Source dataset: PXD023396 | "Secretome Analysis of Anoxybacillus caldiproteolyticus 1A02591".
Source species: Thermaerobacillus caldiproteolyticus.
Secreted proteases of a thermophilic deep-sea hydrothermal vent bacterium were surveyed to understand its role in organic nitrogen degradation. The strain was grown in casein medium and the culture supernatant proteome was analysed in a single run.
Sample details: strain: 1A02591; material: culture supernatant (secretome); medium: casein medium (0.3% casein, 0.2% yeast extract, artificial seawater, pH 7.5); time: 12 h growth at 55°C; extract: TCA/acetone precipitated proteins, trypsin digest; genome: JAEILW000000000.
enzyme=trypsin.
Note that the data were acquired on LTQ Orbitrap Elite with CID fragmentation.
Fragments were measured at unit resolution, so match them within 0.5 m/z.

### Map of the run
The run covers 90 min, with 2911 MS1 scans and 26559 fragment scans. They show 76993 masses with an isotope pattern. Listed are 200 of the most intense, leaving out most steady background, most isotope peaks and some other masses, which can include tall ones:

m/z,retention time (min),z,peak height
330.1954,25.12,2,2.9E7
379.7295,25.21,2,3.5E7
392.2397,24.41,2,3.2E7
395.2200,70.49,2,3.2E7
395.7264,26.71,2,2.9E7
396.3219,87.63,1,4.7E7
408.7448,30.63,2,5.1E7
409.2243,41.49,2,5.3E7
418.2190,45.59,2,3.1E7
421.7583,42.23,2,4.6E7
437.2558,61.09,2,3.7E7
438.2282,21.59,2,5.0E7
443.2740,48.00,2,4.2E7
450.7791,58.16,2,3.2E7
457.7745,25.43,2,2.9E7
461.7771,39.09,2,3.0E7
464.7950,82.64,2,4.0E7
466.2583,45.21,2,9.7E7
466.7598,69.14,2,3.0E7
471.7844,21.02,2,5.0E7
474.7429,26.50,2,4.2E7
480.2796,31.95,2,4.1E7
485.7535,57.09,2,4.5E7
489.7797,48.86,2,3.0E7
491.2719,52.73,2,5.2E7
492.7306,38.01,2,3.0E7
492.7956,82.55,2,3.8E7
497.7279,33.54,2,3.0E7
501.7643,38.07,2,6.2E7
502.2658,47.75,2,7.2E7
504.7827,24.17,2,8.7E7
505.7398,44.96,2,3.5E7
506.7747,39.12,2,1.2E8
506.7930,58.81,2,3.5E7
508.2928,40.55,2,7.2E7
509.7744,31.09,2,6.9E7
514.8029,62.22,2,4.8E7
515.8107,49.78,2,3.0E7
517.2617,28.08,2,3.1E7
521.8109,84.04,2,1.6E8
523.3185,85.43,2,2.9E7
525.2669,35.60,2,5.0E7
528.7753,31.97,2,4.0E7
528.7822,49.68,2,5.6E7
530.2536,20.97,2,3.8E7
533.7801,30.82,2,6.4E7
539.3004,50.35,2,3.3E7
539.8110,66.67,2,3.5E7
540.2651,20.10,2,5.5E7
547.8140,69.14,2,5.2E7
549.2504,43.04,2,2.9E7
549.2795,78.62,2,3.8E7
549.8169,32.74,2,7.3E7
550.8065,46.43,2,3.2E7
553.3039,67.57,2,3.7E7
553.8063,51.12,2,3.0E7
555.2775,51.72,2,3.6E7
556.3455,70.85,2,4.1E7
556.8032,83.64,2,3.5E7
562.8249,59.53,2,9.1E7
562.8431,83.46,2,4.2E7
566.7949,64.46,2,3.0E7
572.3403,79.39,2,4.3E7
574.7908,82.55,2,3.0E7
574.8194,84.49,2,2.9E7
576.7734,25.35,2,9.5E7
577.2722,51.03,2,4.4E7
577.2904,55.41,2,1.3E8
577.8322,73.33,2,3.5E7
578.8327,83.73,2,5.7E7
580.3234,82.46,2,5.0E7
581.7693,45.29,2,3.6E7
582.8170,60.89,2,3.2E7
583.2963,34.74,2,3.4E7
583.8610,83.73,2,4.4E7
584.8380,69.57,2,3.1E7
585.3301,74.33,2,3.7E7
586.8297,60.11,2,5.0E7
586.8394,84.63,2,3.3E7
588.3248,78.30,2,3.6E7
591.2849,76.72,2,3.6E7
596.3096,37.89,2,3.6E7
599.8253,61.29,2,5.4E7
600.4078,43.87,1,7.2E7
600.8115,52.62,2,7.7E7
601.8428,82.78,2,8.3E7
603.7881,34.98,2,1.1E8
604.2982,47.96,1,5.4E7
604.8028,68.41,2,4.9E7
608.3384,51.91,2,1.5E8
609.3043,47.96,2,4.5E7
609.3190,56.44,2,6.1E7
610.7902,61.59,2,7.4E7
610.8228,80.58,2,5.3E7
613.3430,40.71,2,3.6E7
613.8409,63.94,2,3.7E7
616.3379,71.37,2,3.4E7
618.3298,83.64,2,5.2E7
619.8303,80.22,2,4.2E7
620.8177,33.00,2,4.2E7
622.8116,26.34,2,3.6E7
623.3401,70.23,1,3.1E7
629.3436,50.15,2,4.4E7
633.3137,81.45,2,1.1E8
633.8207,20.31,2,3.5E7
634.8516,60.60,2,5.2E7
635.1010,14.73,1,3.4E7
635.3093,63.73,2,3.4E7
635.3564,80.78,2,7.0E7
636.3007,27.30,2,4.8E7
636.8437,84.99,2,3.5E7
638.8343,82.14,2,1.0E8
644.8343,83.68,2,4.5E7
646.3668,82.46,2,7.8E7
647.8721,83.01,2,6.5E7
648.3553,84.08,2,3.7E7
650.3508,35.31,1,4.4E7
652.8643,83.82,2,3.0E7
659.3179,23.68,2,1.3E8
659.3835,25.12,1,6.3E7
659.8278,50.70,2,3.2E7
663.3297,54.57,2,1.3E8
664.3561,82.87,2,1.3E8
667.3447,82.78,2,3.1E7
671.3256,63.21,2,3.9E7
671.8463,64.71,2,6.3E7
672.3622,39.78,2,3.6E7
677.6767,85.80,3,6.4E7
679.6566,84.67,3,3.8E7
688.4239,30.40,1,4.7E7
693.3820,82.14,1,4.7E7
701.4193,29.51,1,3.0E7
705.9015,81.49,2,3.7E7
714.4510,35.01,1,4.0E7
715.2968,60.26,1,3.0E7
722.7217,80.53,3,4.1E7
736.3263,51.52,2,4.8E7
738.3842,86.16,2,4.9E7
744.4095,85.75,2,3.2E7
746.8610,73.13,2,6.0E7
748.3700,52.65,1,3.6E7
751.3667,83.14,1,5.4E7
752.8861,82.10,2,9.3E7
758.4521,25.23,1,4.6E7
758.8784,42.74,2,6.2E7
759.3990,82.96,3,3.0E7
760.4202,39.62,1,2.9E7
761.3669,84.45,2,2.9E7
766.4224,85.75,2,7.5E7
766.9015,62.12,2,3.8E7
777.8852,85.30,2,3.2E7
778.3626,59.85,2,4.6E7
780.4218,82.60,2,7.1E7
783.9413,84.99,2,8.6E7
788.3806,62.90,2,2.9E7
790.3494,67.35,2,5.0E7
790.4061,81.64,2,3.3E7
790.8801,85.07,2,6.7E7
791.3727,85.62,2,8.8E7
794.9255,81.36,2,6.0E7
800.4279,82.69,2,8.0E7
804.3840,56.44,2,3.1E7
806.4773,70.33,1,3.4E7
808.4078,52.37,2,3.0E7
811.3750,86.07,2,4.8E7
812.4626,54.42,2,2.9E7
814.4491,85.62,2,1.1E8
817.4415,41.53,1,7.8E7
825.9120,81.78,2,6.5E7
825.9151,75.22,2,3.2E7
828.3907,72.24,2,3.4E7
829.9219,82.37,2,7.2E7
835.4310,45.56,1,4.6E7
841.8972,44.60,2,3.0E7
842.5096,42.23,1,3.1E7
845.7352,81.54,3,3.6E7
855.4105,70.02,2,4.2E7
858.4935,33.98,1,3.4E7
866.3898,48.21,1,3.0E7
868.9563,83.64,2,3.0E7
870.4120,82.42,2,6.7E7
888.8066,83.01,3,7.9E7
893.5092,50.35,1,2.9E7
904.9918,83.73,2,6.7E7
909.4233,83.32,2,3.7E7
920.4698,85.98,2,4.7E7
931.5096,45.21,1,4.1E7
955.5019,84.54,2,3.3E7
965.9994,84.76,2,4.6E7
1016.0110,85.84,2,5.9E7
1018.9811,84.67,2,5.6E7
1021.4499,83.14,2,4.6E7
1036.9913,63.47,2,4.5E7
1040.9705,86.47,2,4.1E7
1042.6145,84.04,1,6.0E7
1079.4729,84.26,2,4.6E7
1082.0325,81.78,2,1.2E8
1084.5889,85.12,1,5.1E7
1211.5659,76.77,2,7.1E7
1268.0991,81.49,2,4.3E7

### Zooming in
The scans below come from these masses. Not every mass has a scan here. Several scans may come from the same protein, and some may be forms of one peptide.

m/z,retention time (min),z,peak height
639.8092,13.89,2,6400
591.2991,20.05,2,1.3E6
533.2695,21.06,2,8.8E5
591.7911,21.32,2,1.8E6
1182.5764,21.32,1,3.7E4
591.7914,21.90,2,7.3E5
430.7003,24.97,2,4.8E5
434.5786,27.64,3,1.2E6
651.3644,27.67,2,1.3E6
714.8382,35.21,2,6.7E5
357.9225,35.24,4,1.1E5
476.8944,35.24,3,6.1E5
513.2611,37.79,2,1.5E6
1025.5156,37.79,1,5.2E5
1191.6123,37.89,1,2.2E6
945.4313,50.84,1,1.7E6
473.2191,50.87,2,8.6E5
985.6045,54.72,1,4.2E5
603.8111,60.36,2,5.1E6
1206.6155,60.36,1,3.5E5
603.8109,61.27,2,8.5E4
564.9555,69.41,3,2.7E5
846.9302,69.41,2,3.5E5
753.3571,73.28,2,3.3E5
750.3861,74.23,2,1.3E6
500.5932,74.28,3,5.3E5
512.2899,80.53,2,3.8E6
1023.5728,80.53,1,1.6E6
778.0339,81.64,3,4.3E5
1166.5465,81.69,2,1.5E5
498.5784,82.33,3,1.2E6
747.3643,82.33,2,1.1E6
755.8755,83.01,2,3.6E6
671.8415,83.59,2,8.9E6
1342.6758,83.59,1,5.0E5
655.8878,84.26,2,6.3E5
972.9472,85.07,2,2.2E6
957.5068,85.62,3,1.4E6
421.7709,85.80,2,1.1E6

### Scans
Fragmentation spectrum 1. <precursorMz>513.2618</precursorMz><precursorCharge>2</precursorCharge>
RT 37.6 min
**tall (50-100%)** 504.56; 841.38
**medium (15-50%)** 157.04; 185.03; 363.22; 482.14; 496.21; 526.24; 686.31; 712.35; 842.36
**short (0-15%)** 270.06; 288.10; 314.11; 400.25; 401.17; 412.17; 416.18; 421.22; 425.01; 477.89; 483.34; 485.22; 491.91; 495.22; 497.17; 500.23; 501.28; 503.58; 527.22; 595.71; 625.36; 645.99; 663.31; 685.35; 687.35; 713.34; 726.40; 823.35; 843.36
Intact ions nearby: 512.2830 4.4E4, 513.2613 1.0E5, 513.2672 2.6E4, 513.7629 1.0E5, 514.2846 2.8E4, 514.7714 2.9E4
What each peak is: y3 = 363.22, y4 = 526.24, y5 = 625.36, y6 = 712.35, y7 = 841.38, y7(2+) = 421.22, y8(2+) = 477.89, b2 = 185.03, b3 = 314.11, b4 = 401.17, b5 = 500.23, b6 = 663.31, y7-18 = 823.35, y7-18(2+) = 412.17, b5-18 = 482.14, a2 = 157.04, prec-18(2+) = 504.56, y4 iso1 = 527.22, y6 iso1 = 713.34, y7 iso1 = 842.36
Best candidate: AIESVYSEK
Confidence: 99%
Protein: phosphoenolpyruvate--glycerone phosphotransferase (HNR31_002860, A0A7V9Z8L4, Thermaerobacillus caldiproteolyticus)

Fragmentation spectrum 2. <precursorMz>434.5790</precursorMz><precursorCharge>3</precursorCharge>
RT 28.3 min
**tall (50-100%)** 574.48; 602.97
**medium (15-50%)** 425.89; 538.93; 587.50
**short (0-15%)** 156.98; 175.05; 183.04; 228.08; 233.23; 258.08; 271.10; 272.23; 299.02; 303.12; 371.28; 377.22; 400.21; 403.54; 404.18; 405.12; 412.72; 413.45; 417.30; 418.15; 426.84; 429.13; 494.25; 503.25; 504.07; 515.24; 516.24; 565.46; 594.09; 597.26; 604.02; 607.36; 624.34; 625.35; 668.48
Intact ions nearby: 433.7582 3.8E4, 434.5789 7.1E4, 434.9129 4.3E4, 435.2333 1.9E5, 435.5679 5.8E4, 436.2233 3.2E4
What each peak is: y1 = 175.05, y2 = 303.12, y3 = 418.15, y4 = 515.24, y9(2+) = 538.93, y10(2+) = 587.50, b6 = 624.34, y3-18 = 400.21, y4 iso1 = 516.24
Best candidate: KPVGELYPDKR
Confidence: 99%
Protein: Histidinol-phosphatase (HNR31_000012, A0A7V9Z3E1, Thermaerobacillus caldiproteolyticus)

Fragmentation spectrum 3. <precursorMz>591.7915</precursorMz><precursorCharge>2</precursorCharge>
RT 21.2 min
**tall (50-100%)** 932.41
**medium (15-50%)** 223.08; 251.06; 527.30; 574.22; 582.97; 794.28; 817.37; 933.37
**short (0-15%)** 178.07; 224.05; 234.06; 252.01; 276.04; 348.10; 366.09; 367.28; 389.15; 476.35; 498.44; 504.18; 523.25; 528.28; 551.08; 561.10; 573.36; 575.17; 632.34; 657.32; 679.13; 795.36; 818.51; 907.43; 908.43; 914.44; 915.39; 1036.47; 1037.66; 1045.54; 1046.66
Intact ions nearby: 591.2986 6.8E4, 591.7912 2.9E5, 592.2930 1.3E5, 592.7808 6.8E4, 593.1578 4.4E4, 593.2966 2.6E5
What each peak is: y2 = 276.04, y3 = 389.15, y4 = 504.18, y5 = 632.34, y7 = 817.37, y8 = 932.41, y9 = 1045.54, b2 = 251.06, b3 = 366.09, b7 = 794.28, b8 = 907.43, b9 = 1036.47, y8-18 = 914.44, y8-17 = 915.39, b2-17 = 234.06, b3-18 = 348.10, a2 = 223.08, y9(2+) or a5 = 523.25, prec-18(2+) = 582.97, b3 iso1 = 367.28, b7 iso1 = 795.36, y7 iso1 = 818.51, b8 iso1 = 908.43, y8 iso1 = 933.37, b9 iso1 = 1037.66, y9 iso1 = 1046.66
Best candidate: HIN(+0.98)GQQDIEK
Confidence: 99%
Protein: Adenylate kinase (adk, A0A7V9Z9X3, Thermaerobacillus caldiproteolyticus)

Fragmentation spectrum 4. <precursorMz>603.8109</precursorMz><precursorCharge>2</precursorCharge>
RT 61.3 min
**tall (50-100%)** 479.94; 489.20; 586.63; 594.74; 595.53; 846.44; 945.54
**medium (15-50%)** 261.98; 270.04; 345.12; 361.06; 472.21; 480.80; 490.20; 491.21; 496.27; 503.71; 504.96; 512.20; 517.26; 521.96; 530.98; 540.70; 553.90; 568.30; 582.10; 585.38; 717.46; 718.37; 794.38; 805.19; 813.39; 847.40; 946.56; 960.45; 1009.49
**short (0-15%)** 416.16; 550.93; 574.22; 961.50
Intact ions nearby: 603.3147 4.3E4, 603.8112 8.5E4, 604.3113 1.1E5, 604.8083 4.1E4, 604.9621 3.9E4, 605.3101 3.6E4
What each peak is: y3 = 345.12, y4 = 416.16, y5 = 517.26, y7 = 717.46, y8 = 846.44, y9 = 945.54, b2 = 261.98, b3 = 361.06, y2-18 = 270.04, b4-18 = 472.21, prec-18(2+) = 594.74, y7 iso1 = 718.37, y8 iso1 = 847.40, y9 iso1 = 946.56
Best candidate: TC(+57.02)VEISTAGLR
Confidence: 99%
Protein: Histidinol-phosphatase (HNR31_000012, A0A7V9Z3E1, Thermaerobacillus caldiproteolyticus)

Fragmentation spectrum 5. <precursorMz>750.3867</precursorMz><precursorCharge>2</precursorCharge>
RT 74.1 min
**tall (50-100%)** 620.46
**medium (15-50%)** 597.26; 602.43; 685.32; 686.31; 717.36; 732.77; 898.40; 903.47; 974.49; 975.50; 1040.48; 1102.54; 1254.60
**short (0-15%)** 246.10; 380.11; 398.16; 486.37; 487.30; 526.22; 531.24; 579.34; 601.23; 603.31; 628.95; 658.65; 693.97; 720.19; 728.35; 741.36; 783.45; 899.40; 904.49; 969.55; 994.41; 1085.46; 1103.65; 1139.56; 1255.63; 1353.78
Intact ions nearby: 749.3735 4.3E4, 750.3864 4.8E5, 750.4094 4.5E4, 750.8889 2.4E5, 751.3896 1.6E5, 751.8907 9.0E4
What each peak is: y2 = 246.10, y5 = 531.24, y6 = 602.43, y7 = 717.36, y8 = 903.47, y9 = 974.49, y10 = 1102.54, y11(2+) = 620.46, y12(2+) = 693.97, b3 = 398.16, b4 = 526.22, b5 = 597.26, b6 = 783.45, b7 = 898.40, b8 = 969.55, b10 = 1139.56, b11 = 1254.60, b12 = 1353.78, y10-17 = 1085.46, b3-18 = 380.11, b5-18 = 579.34, prec-18(2+) = 741.36, y6 iso1 = 603.31, b7 iso1 = 899.40, y8 iso1 = 904.49, y9 iso1 = 975.50, y10 iso1 = 1103.65, b11 iso1 = 1255.63
Best candidate: LFHQAWDAGIDVK
Confidence: 99%
Protein: Histidinol-phosphatase (HNR31_000012, A0A7V9Z3E1, Thermaerobacillus caldiproteolyticus)

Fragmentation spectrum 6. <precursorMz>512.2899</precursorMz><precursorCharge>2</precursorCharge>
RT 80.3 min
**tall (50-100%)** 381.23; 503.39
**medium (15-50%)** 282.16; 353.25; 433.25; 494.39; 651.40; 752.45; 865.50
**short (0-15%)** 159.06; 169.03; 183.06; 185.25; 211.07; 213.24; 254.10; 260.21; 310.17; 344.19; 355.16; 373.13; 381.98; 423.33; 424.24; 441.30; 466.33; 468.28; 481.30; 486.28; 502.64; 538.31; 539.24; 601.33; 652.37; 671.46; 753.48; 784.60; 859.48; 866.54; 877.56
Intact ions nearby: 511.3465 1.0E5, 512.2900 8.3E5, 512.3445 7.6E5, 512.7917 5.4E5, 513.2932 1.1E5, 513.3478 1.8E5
What each peak is: y2 = 260.21, y3 = 423.33, y4 = 538.31, y5 = 651.40, y6 = 752.45, y7 = 865.50, y7(2+) = 433.25, b2 = 159.06, b4 = 373.13, b5 = 486.28, b6 = 601.33, b8 = 877.56, b3-18 = 254.10, b4-18 = 355.16, b5-18 = 468.28, b8-18 = 859.48, prec-18(2+) = 503.39, y4 iso1 = 539.24, y5 iso1 = 652.37, y6 iso1 = 753.48, y7 iso1 = 866.54
Best candidate: GTLTLDYLK
Confidence: 99%
Protein: Histidinol-phosphatase (HNR31_000012, A0A7V9Z3E1, Thermaerobacillus caldiproteolyticus)

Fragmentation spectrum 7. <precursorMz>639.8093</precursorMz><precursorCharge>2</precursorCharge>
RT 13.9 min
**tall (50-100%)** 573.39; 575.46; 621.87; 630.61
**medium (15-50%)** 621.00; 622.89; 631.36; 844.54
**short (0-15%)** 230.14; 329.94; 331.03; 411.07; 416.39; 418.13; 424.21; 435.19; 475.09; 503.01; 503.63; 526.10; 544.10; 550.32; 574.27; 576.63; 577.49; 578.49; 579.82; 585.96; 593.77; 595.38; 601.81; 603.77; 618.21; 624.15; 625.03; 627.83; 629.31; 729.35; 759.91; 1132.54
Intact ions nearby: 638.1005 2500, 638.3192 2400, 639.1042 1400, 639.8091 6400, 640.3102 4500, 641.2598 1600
What each peak is: y3 = 435.19, y4 = 550.32, y9(2+) = 575.46, b6 = 729.35, b7 = 844.54, y3-17 = 418.13, prec-18(2+) = 630.61
Best candidate: ERLSKDDC(+57.02)QK
Confidence: 60%
Other possibilities: none of these - 40%
Protein: Adenylate kinase (adk, A0A7V9Z9X3, Thermaerobacillus caldiproteolyticus), if the peptide is right

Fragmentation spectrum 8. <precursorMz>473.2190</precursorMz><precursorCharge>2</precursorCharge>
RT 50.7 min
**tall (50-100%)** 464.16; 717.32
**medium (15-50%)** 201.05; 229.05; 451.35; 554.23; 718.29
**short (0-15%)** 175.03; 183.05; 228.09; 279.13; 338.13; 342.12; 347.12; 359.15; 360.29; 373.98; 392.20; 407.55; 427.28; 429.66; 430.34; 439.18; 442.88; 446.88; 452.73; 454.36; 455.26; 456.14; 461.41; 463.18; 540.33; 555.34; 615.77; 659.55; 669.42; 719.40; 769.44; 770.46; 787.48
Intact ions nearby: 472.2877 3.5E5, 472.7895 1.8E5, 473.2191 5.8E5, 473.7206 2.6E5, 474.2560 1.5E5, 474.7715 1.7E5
What each peak is: y1 = 175.03, y2 = 338.13, y3 = 439.18, y4 = 554.23, y5 = 717.32, y5(2+) = 359.15, b2 = 229.05, b3 = 392.20, a2 = 201.05, prec-18(2+) = 464.16, y4 iso1 = 555.34, y5 iso1 = 718.29
Best candidate: DLYDTYR
Confidence: 99%
Protein: Histidinol-phosphatase (HNR31_000012, A0A7V9Z3E1, Thermaerobacillus caldiproteolyticus)

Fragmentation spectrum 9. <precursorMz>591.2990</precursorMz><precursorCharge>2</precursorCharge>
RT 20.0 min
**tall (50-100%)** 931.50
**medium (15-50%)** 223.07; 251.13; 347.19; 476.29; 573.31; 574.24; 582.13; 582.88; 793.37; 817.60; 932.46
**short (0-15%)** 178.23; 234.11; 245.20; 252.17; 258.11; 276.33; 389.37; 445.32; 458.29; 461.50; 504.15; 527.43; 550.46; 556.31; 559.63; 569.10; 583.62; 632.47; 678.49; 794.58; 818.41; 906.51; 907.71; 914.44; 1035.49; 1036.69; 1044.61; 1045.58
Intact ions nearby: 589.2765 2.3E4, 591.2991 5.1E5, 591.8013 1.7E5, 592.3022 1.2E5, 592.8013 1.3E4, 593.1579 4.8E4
Against scan 3, this peptide measures about 0.99 Da lighter. Recurring here: that scan's b2, y2, y3, y5 and y7.
What each peak is: y2 = 276.33, y3 = 389.37, y5 = 632.47, y7 = 817.60, y8 = 931.50, y9 = 1044.61, b2 = 251.13, b5 = 550.46, b6 = 678.49, b7 = 793.37, b8 = 906.51, b9 = 1035.49, y2-18 = 258.11, y8-17 = 914.44, b3-18 = 347.19, a2 = 223.07, prec-18(2+) = 582.13, y7 iso1 = 818.41, b8 iso1 = 907.71, y8 iso1 = 932.46, b9 iso1 = 1036.69, y9 iso1 = 1045.58
Best candidate: HINGQQDIEK
Confidence: 99%
Protein: Adenylate kinase (adk, A0A7V9Z9X3, Thermaerobacillus caldiproteolyticus)

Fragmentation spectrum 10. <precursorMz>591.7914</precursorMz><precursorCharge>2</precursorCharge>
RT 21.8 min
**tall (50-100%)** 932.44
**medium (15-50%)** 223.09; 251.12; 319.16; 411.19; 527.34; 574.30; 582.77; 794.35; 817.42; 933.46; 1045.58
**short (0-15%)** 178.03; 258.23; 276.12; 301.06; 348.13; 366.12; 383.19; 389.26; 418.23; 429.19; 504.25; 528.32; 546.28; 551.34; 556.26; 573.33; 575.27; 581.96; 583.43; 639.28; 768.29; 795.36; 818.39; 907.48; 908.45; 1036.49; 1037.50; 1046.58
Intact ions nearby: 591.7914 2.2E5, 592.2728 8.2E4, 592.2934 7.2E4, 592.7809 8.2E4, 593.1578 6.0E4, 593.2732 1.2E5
The same precursor as scan 3. Shared peaks include scan 3's b8, b9, y2, y3, y4, y7, y8 and y9.
What each peak is: y2 = 276.12, y3 = 389.26, y4 = 504.25, y7 = 817.42, y8 = 932.44, y9 = 1045.58, b2 = 251.12, b3 = 366.12, b5 = 551.34, b7 = 794.35, b8 = 907.48, b9 = 1036.49, y2-18 = 258.23, b3-18 = 348.13, a2 = 223.09, prec-18(2+) = 582.77, b7 iso1 = 795.36, y7 iso1 = 818.39, b8 iso1 = 908.45, y8 iso1 = 933.46, b9 iso1 = 1037.50, y9 iso1 = 1046.58
Best candidate: HIN(+0.98)GQQDIEK
Confidence: 99%
Protein: Adenylate kinase (adk, A0A7V9Z9X3, Thermaerobacillus caldiproteolyticus)

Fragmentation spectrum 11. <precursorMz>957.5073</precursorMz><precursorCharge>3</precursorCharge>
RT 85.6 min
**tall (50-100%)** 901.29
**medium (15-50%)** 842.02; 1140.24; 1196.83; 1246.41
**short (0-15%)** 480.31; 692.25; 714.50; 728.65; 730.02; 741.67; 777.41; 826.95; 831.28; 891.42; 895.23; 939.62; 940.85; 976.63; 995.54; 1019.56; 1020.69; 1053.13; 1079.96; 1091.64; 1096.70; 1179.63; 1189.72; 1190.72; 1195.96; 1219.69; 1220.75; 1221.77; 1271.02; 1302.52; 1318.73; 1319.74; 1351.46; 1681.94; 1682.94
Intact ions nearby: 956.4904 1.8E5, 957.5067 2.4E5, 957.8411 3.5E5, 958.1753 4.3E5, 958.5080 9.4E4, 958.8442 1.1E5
What each peak is: y7 = 714.50, y9 = 976.63, y10 = 1091.64, y12 = 1219.69, y13 = 1318.73, y14(2+) = 728.65, y16 = 1681.94, y25(2+) = 1302.52, y26(3+) = 901.29, b5 = 480.31, b12 = 1189.72, b25(2+) = 1271.02, b12 iso1 = 1190.72, y12 iso1 = 1220.75, y13 iso1 = 1319.74, y16 iso1 = 1682.94
Best candidate: GIPIVLSSDAHVPEHVGADFDQAIALAK
Confidence: 90%
Protein: Histidinol-phosphatase (HNR31_000012, A0A7V9Z3E1, Thermaerobacillus caldiproteolyticus)

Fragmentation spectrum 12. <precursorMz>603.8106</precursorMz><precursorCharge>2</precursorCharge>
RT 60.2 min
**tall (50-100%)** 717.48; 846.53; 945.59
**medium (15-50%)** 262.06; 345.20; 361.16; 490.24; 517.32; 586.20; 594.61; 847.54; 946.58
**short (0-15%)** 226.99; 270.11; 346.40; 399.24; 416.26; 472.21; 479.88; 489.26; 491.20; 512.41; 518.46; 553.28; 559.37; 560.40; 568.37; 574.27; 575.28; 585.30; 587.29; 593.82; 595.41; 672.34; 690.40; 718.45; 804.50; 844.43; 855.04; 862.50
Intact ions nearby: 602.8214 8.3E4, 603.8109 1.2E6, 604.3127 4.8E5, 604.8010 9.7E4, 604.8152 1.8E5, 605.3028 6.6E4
Same precursor as scan 4. Shared peaks include that scan's b2, b3, y3, y4, y5, y7, y8 and y9.
What each peak is: y3 = 345.20, y4 = 416.26, y5 = 517.32, y7 = 717.48, y8 = 846.53, y9 = 945.59, y10(2+) = 553.28, b2 = 262.06, b3 = 361.16, b4 = 490.24, b6 = 690.40, b8 = 862.50, y4-17 = 399.24, b4-18 = 472.21, b5-18 = 585.30, b6-18 = 672.34, b8-18 = 844.43, a5 = 575.28, prec-18(2+) = 594.61, b4 iso1 = 491.20, y5 iso1 = 518.46, y7 iso1 = 718.45, y8 iso1 = 847.54, y9 iso1 = 946.58
Best candidate: TC(+57.02)VEISTAGLR
Confidence: 99%
Protein: Histidinol-phosphatase (HNR31_000012, A0A7V9Z3E1, Thermaerobacillus caldiproteolyticus)

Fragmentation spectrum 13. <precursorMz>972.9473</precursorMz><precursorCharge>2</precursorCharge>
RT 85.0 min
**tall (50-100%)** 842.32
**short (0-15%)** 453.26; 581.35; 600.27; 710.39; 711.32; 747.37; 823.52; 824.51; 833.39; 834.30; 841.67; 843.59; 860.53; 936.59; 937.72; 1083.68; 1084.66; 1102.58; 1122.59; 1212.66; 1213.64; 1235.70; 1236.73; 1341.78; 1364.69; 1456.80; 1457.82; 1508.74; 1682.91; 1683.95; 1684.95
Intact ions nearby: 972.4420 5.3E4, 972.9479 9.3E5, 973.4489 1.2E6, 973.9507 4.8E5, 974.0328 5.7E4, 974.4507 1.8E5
What each peak is: y4 = 581.35, y5 = 710.39, y6 = 823.52, y7 = 936.59, y8 = 1083.68, y13 = 1682.91, y13(2+) = 842.32, b9 = 1122.59, b10 = 1235.70, b11 = 1364.69, y5 iso1 = 711.32, y6 iso1 = 824.51, y7 iso1 = 937.72, y8 iso1 = 1084.66, b10 iso1 = 1236.73, y13 iso1 = 1683.95
Best candidate: YVPEDEEFLLEQYDR
Confidence: 99%
Protein: Histidinol-phosphatase (HNR31_000012, A0A7V9Z3E1, Thermaerobacillus caldiproteolyticus)

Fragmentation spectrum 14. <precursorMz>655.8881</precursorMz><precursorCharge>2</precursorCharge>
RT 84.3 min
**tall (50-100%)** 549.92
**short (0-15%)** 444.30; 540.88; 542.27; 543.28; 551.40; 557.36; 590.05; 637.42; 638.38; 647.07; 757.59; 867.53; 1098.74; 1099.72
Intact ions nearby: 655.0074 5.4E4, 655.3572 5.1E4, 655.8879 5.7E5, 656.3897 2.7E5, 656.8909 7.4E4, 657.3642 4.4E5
What each peak is: y4 = 444.30, y5 = 557.36, y7 = 757.59, y10 = 1098.74, y10(2+) = 549.92, b8 = 867.53, y10-18(2+) = 540.88, y10 iso1 = 1099.72
Best candidate: LVPDEVTIGIVR
Confidence: 90%
Protein: Adenylate kinase (adk, A0A7V9Z9X3, Thermaerobacillus caldiproteolyticus)

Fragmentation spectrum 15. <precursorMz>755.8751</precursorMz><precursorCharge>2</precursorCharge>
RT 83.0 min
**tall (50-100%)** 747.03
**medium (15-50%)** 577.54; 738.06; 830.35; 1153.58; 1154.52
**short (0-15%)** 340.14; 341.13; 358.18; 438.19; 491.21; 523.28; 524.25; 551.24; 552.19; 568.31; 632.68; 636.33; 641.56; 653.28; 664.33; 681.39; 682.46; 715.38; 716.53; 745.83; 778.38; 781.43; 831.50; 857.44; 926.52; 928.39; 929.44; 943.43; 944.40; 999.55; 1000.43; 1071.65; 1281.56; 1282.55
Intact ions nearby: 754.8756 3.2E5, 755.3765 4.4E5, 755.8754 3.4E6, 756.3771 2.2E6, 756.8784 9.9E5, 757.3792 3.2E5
What each peak is: y5 = 715.38, y6 = 830.35, y7 = 943.43, y9 = 1153.58, y9(2+) = 577.54, y10 = 1281.56, y10(2+) = 641.56, b3 = 358.18, b6 = 681.39, b3-18 = 340.14, b3-17 = 341.13, b4-17 = 438.19, b6-17 = 664.33, b7-18 = 778.38, b5-17 or y4-17 = 551.24, prec-18(2+) = 747.03, y5 iso1 = 716.53, y6 iso1 = 831.50, y7 iso1 = 944.40, y9 iso1 = 1154.52, y10 iso1 = 1282.55
Best candidate: QTQPLIDFYEEK
Confidence: 99%
Protein: Adenylate kinase (adk, A0A7V9Z9X3, Thermaerobacillus caldiproteolyticus)

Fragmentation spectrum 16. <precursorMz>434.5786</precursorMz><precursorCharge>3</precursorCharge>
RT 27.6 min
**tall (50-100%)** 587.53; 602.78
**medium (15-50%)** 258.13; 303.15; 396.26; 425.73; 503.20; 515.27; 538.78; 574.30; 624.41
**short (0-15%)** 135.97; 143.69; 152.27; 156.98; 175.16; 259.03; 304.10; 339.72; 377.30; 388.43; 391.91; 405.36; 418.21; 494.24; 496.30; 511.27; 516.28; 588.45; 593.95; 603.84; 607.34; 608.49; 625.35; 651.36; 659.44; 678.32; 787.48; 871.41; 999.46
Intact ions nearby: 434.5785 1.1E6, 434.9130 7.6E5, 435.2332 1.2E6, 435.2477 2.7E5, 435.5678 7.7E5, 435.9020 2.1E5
Same precursor as scan 2. Shared peaks include scan 2's b6, y1, y2, y3, y4, y9(2+) and y10(2+).
What each peak is: y1 = 175.16, y2 = 303.15, y2(2+) = 152.27, y3 = 418.21, y4 = 515.27, y4(2+) = 258.13, y5 = 678.32, y5(2+) = 339.72, y6(2+) = 396.26, y9(2+) = 538.78, y10(2+) = 587.53, y10(3+) = 391.91, b5 = 511.27, b6 = 624.41, b7 = 787.48, b9 = 999.46, b5-17 = 494.24, b6-17 = 607.34, imm(Y) = 135.97, y4 iso1 = 516.28, b6-17 iso1 = 608.49, b6 iso1 = 625.35
Best candidate: KPVGELYPDKR
Confidence: 99%
Protein: Histidinol-phosphatase (HNR31_000012, A0A7V9Z3E1, Thermaerobacillus caldiproteolyticus)

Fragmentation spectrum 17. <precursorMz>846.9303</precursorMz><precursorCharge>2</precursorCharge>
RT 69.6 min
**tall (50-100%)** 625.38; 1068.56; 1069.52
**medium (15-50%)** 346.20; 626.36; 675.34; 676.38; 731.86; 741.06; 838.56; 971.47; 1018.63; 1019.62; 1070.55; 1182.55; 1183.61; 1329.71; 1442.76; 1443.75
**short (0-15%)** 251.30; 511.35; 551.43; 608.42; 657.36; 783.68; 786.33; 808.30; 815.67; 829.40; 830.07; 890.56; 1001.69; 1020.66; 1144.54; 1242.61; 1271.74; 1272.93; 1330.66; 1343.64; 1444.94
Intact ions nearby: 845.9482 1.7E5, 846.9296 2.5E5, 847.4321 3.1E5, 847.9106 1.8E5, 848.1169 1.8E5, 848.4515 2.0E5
What each peak is: y6 = 675.34, y9 = 971.47, y10 = 1068.56, y11 = 1182.55, y12 = 1329.71, y13 = 1442.76, b2 = 251.30, b4 = 511.35, b5 = 625.38, b8 = 890.56, b9 = 1018.63, b12 = 1271.74, y6-18 = 657.36, y7-17 = 786.33, b3-18 = 346.20, b5-17 = 608.42, b9-17 = 1001.69, a11 = 1144.54, b5 iso1 = 626.36, y6 iso1 = 676.38, b9 iso1 = 1019.62, y10 iso1 = 1069.52, y11 iso1 = 1183.61, b12 iso1 = 1272.93, y12 iso1 = 1330.66, y13 iso1 = 1443.75
Best candidate: HLLFNPPAQPGVC(+57.02)DK
Confidence: 99%
Protein: Adenylate kinase (adk, A0A7V9Z9X3, Thermaerobacillus caldiproteolyticus)

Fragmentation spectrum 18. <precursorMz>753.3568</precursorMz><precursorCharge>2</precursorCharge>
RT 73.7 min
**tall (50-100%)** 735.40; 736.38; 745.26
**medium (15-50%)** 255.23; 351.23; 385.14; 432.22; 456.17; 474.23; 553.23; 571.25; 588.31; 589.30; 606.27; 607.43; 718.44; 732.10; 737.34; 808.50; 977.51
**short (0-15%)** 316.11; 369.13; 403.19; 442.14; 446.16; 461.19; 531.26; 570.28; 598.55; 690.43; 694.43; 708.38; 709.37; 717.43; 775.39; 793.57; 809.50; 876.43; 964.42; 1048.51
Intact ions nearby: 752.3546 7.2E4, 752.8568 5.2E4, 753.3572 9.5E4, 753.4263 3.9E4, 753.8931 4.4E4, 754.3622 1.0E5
What each peak is: no ion series assigned
Best candidate: not identified

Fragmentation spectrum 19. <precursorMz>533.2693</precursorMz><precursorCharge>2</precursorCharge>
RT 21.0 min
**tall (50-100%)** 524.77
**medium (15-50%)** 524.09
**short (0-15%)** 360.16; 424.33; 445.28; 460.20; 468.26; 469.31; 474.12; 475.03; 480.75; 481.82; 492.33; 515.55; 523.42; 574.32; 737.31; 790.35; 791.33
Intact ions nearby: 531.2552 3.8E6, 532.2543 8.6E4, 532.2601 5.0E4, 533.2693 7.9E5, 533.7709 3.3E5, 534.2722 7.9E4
What each peak is: y5 = 574.32, y7 = 790.35, prec-18(2+) = 524.09, y7 iso1 = 791.33
Best candidate: QFTDEAARK
Confidence: 95%
Protein: Histidinol-phosphatase (HNR31_000012, A0A7V9Z3E1, Thermaerobacillus caldiproteolyticus)

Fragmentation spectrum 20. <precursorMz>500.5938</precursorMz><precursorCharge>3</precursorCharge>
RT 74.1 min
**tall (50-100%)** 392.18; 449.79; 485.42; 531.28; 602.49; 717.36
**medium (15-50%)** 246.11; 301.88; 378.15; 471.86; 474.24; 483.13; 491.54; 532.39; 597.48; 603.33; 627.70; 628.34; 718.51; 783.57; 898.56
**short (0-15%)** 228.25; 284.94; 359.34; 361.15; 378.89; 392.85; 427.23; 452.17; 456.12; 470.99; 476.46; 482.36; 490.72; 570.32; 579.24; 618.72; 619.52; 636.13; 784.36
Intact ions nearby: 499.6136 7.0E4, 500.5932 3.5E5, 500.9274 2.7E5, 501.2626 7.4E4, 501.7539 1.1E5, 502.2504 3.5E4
Same neutral mass as scan 5, in a different charge state and at about the same time. The peaks in common include scan 5's b5, b6, b7, y2, y5, y6 and y7.
What each peak is: y2 = 246.11, y3 = 361.15, y4 = 474.24, y5 = 531.28, y6 = 602.49, y6(2+) = 301.88, y7 = 717.36, y7(2+) = 359.34, y8(2+) = 452.17, b5 = 597.48, b6 = 783.57, b6(2+) = 392.18, b7 = 898.56, b7(2+) = 449.79, b8(2+) = 485.42, b10(2+) = 570.32, b11(2+) = 627.70, y2-18 = 228.25, b8-18(2+) = 476.46, y5 iso1 = 532.39, y6 iso1 = 603.33, y7 iso1 = 718.51
Best candidate: LFHQAWDAGIDVK
Confidence: 99%
Protein: Histidinol-phosphatase (HNR31_000012, A0A7V9Z3E1, Thermaerobacillus caldiproteolyticus)

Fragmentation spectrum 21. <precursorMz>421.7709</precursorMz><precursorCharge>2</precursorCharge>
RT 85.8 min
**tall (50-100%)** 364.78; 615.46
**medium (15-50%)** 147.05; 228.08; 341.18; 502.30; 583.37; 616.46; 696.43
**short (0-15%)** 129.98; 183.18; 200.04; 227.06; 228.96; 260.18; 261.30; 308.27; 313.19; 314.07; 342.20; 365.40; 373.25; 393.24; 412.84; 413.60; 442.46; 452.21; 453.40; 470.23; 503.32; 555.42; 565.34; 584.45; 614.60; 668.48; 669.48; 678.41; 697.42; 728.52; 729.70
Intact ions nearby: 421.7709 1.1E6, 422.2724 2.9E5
What each peak is: y1 = 147.05, y2 = 260.18, y3 = 373.25, b3 = 342.20, b4 = 470.23, b5 = 583.37, b6 = 696.43, y1-17 = 129.98, b4-18 = 452.21, b5-18 = 565.34, b6-18 = 678.41, a6 = 668.48, prec-18(2+) = 412.84, b4-18 iso1 = 453.40, b5 iso1 = 584.45, b6 iso1 = 697.42
Best candidate: DIIQLIK
Confidence: 55%
Other possibilities: EVLQLIK - 10%; none of these - 35%

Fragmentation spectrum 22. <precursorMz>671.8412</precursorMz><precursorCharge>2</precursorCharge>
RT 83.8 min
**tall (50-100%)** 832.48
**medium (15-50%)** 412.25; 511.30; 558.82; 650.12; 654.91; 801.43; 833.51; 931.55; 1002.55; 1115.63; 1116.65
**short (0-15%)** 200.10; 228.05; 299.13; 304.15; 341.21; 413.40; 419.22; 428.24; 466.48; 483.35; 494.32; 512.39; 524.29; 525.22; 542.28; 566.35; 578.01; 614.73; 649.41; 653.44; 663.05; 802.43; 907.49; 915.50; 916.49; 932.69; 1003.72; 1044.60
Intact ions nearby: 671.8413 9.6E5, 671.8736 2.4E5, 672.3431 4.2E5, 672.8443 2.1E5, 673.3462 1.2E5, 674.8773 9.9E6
What each peak is: y2 = 304.15, y3 = 419.22, y6 = 801.43, y7 = 915.50, y8 = 1002.55, y9 = 1115.63, y10(2+) = 614.73, b2 = 228.05, b3 = 341.21, b4 = 428.24, b5 = 542.28, b5-18 = 524.29, b8-17 = 907.49, a2 = 200.10, prec-18(2+) = 663.05, y6 iso1 = 802.43, y7 iso1 = 916.49, y8 iso1 = 1003.72, y9 iso1 = 1116.65
Best candidate: NILSNPWVDER
Confidence: 99%
Protein: Histidinol-phosphatase (HNR31_000012, A0A7V9Z3E1, Thermaerobacillus caldiproteolyticus)

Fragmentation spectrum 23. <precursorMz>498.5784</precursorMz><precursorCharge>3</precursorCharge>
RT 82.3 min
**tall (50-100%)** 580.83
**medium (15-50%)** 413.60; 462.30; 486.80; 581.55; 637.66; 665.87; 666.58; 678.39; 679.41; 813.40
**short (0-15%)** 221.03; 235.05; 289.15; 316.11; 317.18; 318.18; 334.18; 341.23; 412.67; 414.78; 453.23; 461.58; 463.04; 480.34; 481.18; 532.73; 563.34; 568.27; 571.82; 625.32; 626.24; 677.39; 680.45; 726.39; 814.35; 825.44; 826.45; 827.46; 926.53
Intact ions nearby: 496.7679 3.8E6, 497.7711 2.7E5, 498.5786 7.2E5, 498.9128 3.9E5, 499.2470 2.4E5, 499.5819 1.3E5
What each peak is: y3 = 453.23, y5 = 625.32, y6 = 726.39, y7 = 813.40, y9(2+) = 532.73, y10(2+) = 580.83, y11(2+) = 637.66, y12(2+) = 665.87, b2 = 221.03, b3 = 334.18, b6(2+) = 341.23, y10-18(2+) = 571.82, b3-18 = 316.11, y4 or b5 = 568.27, y5 iso1 = 626.24, y7 iso1 = 814.35
Best candidate: YGIPHISTGDMFR
Confidence: 99%
Protein: Adenylate kinase (adk, A0A7V9Z9X3, Thermaerobacillus caldiproteolyticus)

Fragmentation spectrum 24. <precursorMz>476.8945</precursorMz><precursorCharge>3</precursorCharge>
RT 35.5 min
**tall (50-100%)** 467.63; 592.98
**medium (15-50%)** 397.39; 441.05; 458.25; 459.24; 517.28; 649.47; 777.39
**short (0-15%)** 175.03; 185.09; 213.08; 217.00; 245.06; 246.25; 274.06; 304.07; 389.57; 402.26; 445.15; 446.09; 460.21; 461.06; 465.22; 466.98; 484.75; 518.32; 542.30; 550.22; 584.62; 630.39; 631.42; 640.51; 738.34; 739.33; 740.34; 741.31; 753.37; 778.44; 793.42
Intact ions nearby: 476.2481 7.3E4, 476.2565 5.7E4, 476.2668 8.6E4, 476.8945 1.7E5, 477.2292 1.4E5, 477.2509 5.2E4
What each peak is: y1 = 175.03, y2 = 304.07, y7(2+) = 484.75, y8(2+) = 542.30, y9(2+) = 592.98, y10(2+) = 649.47, b2 = 245.06, b4 = 461.06, a2 = 217.00
Best candidate: MLTDYHNHLER
Confidence: 95%
Protein: Histidinol-phosphatase (HNR31_000012, A0A7V9Z3E1, Thermaerobacillus caldiproteolyticus)

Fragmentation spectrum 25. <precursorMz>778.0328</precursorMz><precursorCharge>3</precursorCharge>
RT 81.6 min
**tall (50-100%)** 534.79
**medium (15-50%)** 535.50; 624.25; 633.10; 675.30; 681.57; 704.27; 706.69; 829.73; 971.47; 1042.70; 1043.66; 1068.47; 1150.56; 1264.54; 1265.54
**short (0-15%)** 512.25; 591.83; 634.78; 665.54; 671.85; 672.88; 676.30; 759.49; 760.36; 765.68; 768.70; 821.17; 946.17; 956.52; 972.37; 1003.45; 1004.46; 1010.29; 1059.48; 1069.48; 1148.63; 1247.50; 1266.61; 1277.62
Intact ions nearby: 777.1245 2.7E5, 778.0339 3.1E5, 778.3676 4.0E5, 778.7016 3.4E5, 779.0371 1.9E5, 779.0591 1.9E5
Compared with scan 17, this peptide measures about 639.23 Da heavier. Recurring here: that scan's y6, y9 and y10. Shifted by that mass: scan 17's b4 to 1150.56 (b10 here), b5 to 1264.54 (b11 here).
What each peak is: y6 = 675.30, y9 = 971.47, y10 = 1068.47, y10(2+) = 534.79, y11(2+) = 591.83, y12(2+) = 665.54, b9 = 1003.45, b10 = 1150.56, b11 = 1264.54, b11(2+) = 633.10, b12(2+) = 681.57, b14(2+) = 765.68, b15(2+) = 829.73, b11-17 = 1247.50, b11-17(2+) or b11-18(2+) = 624.25, y6 iso1 = 676.30, y9 iso1 = 972.37, y10 iso1 = 1069.48, b11 iso1 = 1265.54
Best candidate: SC(+57.02)GATYHLLFNPPAQPGVC(+57.02)DK
Confidence: 90%
Protein: Adenylate kinase (adk, A0A7V9Z9X3, Thermaerobacillus caldiproteolyticus)

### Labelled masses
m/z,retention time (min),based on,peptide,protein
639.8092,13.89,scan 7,ERLSKDDC(+57.02)QK (uncertain),"adk, if the peptide is right"
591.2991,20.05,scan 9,HINGQQDIEK,adk
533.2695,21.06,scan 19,QFTDEAARK,Histidinol-phosphatase (A0A7V9Z3E1)
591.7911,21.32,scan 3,HIN(+0.98)GQQDIEK,adk
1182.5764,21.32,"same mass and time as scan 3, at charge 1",HIN(+0.98)GQQDIEK,adk
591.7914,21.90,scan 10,HIN(+0.98)GQQDIEK,adk
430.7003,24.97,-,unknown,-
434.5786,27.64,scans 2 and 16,KPVGELYPDKR,Histidinol-phosphatase (A0A7V9Z3E1)
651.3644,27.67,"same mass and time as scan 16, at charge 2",KPVGELYPDKR,Histidinol-phosphatase (A0A7V9Z3E1)
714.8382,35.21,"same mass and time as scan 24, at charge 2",MLTDYHNHLER,Histidinol-phosphatase (A0A7V9Z3E1)
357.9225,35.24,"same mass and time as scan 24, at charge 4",MLTDYHNHLER,Histidinol-phosphatase (A0A7V9Z3E1)
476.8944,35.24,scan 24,MLTDYHNHLER,Histidinol-phosphatase (A0A7V9Z3E1)
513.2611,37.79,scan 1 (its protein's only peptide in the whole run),AIESVYSEK,phosphoenolpyruvate--glycerone phosphotransferase (A0A7V9Z8L4) (rests on one peptide)
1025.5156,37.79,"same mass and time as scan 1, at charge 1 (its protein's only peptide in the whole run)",AIESVYSEK,phosphoenolpyruvate--glycerone phosphotransferase (A0A7V9Z8L4) (rests on one peptide)
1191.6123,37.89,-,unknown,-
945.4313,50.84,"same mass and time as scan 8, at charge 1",DLYDTYR,Histidinol-phosphatase (A0A7V9Z3E1)
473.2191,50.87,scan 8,DLYDTYR,Histidinol-phosphatase (A0A7V9Z3E1)
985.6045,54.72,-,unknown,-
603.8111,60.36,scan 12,TC(+57.02)VEISTAGLR,Histidinol-phosphatase (A0A7V9Z3E1)
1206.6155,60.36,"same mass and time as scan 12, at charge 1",TC(+57.02)VEISTAGLR,Histidinol-phosphatase (A0A7V9Z3E1)
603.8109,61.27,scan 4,TC(+57.02)VEISTAGLR,Histidinol-phosphatase (A0A7V9Z3E1)
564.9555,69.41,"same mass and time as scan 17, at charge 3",HLLFNPPAQPGVC(+57.02)DK,adk
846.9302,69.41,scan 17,HLLFNPPAQPGVC(+57.02)DK,adk
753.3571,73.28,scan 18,unknown,-
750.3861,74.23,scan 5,LFHQAWDAGIDVK,Histidinol-phosphatase (A0A7V9Z3E1)
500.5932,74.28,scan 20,LFHQAWDAGIDVK,Histidinol-phosphatase (A0A7V9Z3E1)
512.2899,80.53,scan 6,GTLTLDYLK,Histidinol-phosphatase (A0A7V9Z3E1)
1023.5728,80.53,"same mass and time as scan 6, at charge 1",GTLTLDYLK,Histidinol-phosphatase (A0A7V9Z3E1)
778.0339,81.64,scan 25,SC(+57.02)GATYHLLFNPPAQPGVC(+57.02)DK,adk
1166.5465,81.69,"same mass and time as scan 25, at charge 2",SC(+57.02)GATYHLLFNPPAQPGVC(+57.02)DK,adk
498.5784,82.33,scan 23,YGIPHISTGDMFR,adk
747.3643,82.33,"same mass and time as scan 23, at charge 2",YGIPHISTGDMFR,adk
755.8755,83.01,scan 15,QTQPLIDFYEEK,adk
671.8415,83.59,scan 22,NILSNPWVDER,Histidinol-phosphatase (A0A7V9Z3E1)
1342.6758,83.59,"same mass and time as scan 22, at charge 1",NILSNPWVDER,Histidinol-phosphatase (A0A7V9Z3E1)
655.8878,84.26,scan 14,LVPDEVTIGIVR,adk
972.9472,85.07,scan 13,YVPEDEEFLLEQYDR,Histidinol-phosphatase (A0A7V9Z3E1)
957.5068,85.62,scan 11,GIPIVLSSDAHVPEHVGADFDQAIALAK,Histidinol-phosphatase (A0A7V9Z3E1)
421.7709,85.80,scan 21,DIIQLIK (uncertain),-

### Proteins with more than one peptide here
- Scans 2, 4, 5, 6, 8, 11, 12, 13, 16, 19, 20, 22 and 24: 10 peptides of Histidinol-phosphatase (HNR31_000012, A0A7V9Z3E1, Thermaerobacillus caldiproteolyticus). These scans cover residues 1-29, 48-58, 69-81, 133-139, 168-182, 192-213 and 222-249 of its 270 residues.
- Scans 3, 9, 10, 14, 15, 17, 23 and 25: 6 peptides of Adenylate kinase (adk, A0A7V9Z9X3, Thermaerobacillus caldiproteolyticus). These scans cover residues 24-36, 58-69, 132-152, 178-189 and 194-203 of its 216 residues. Scan 7 may belong here too.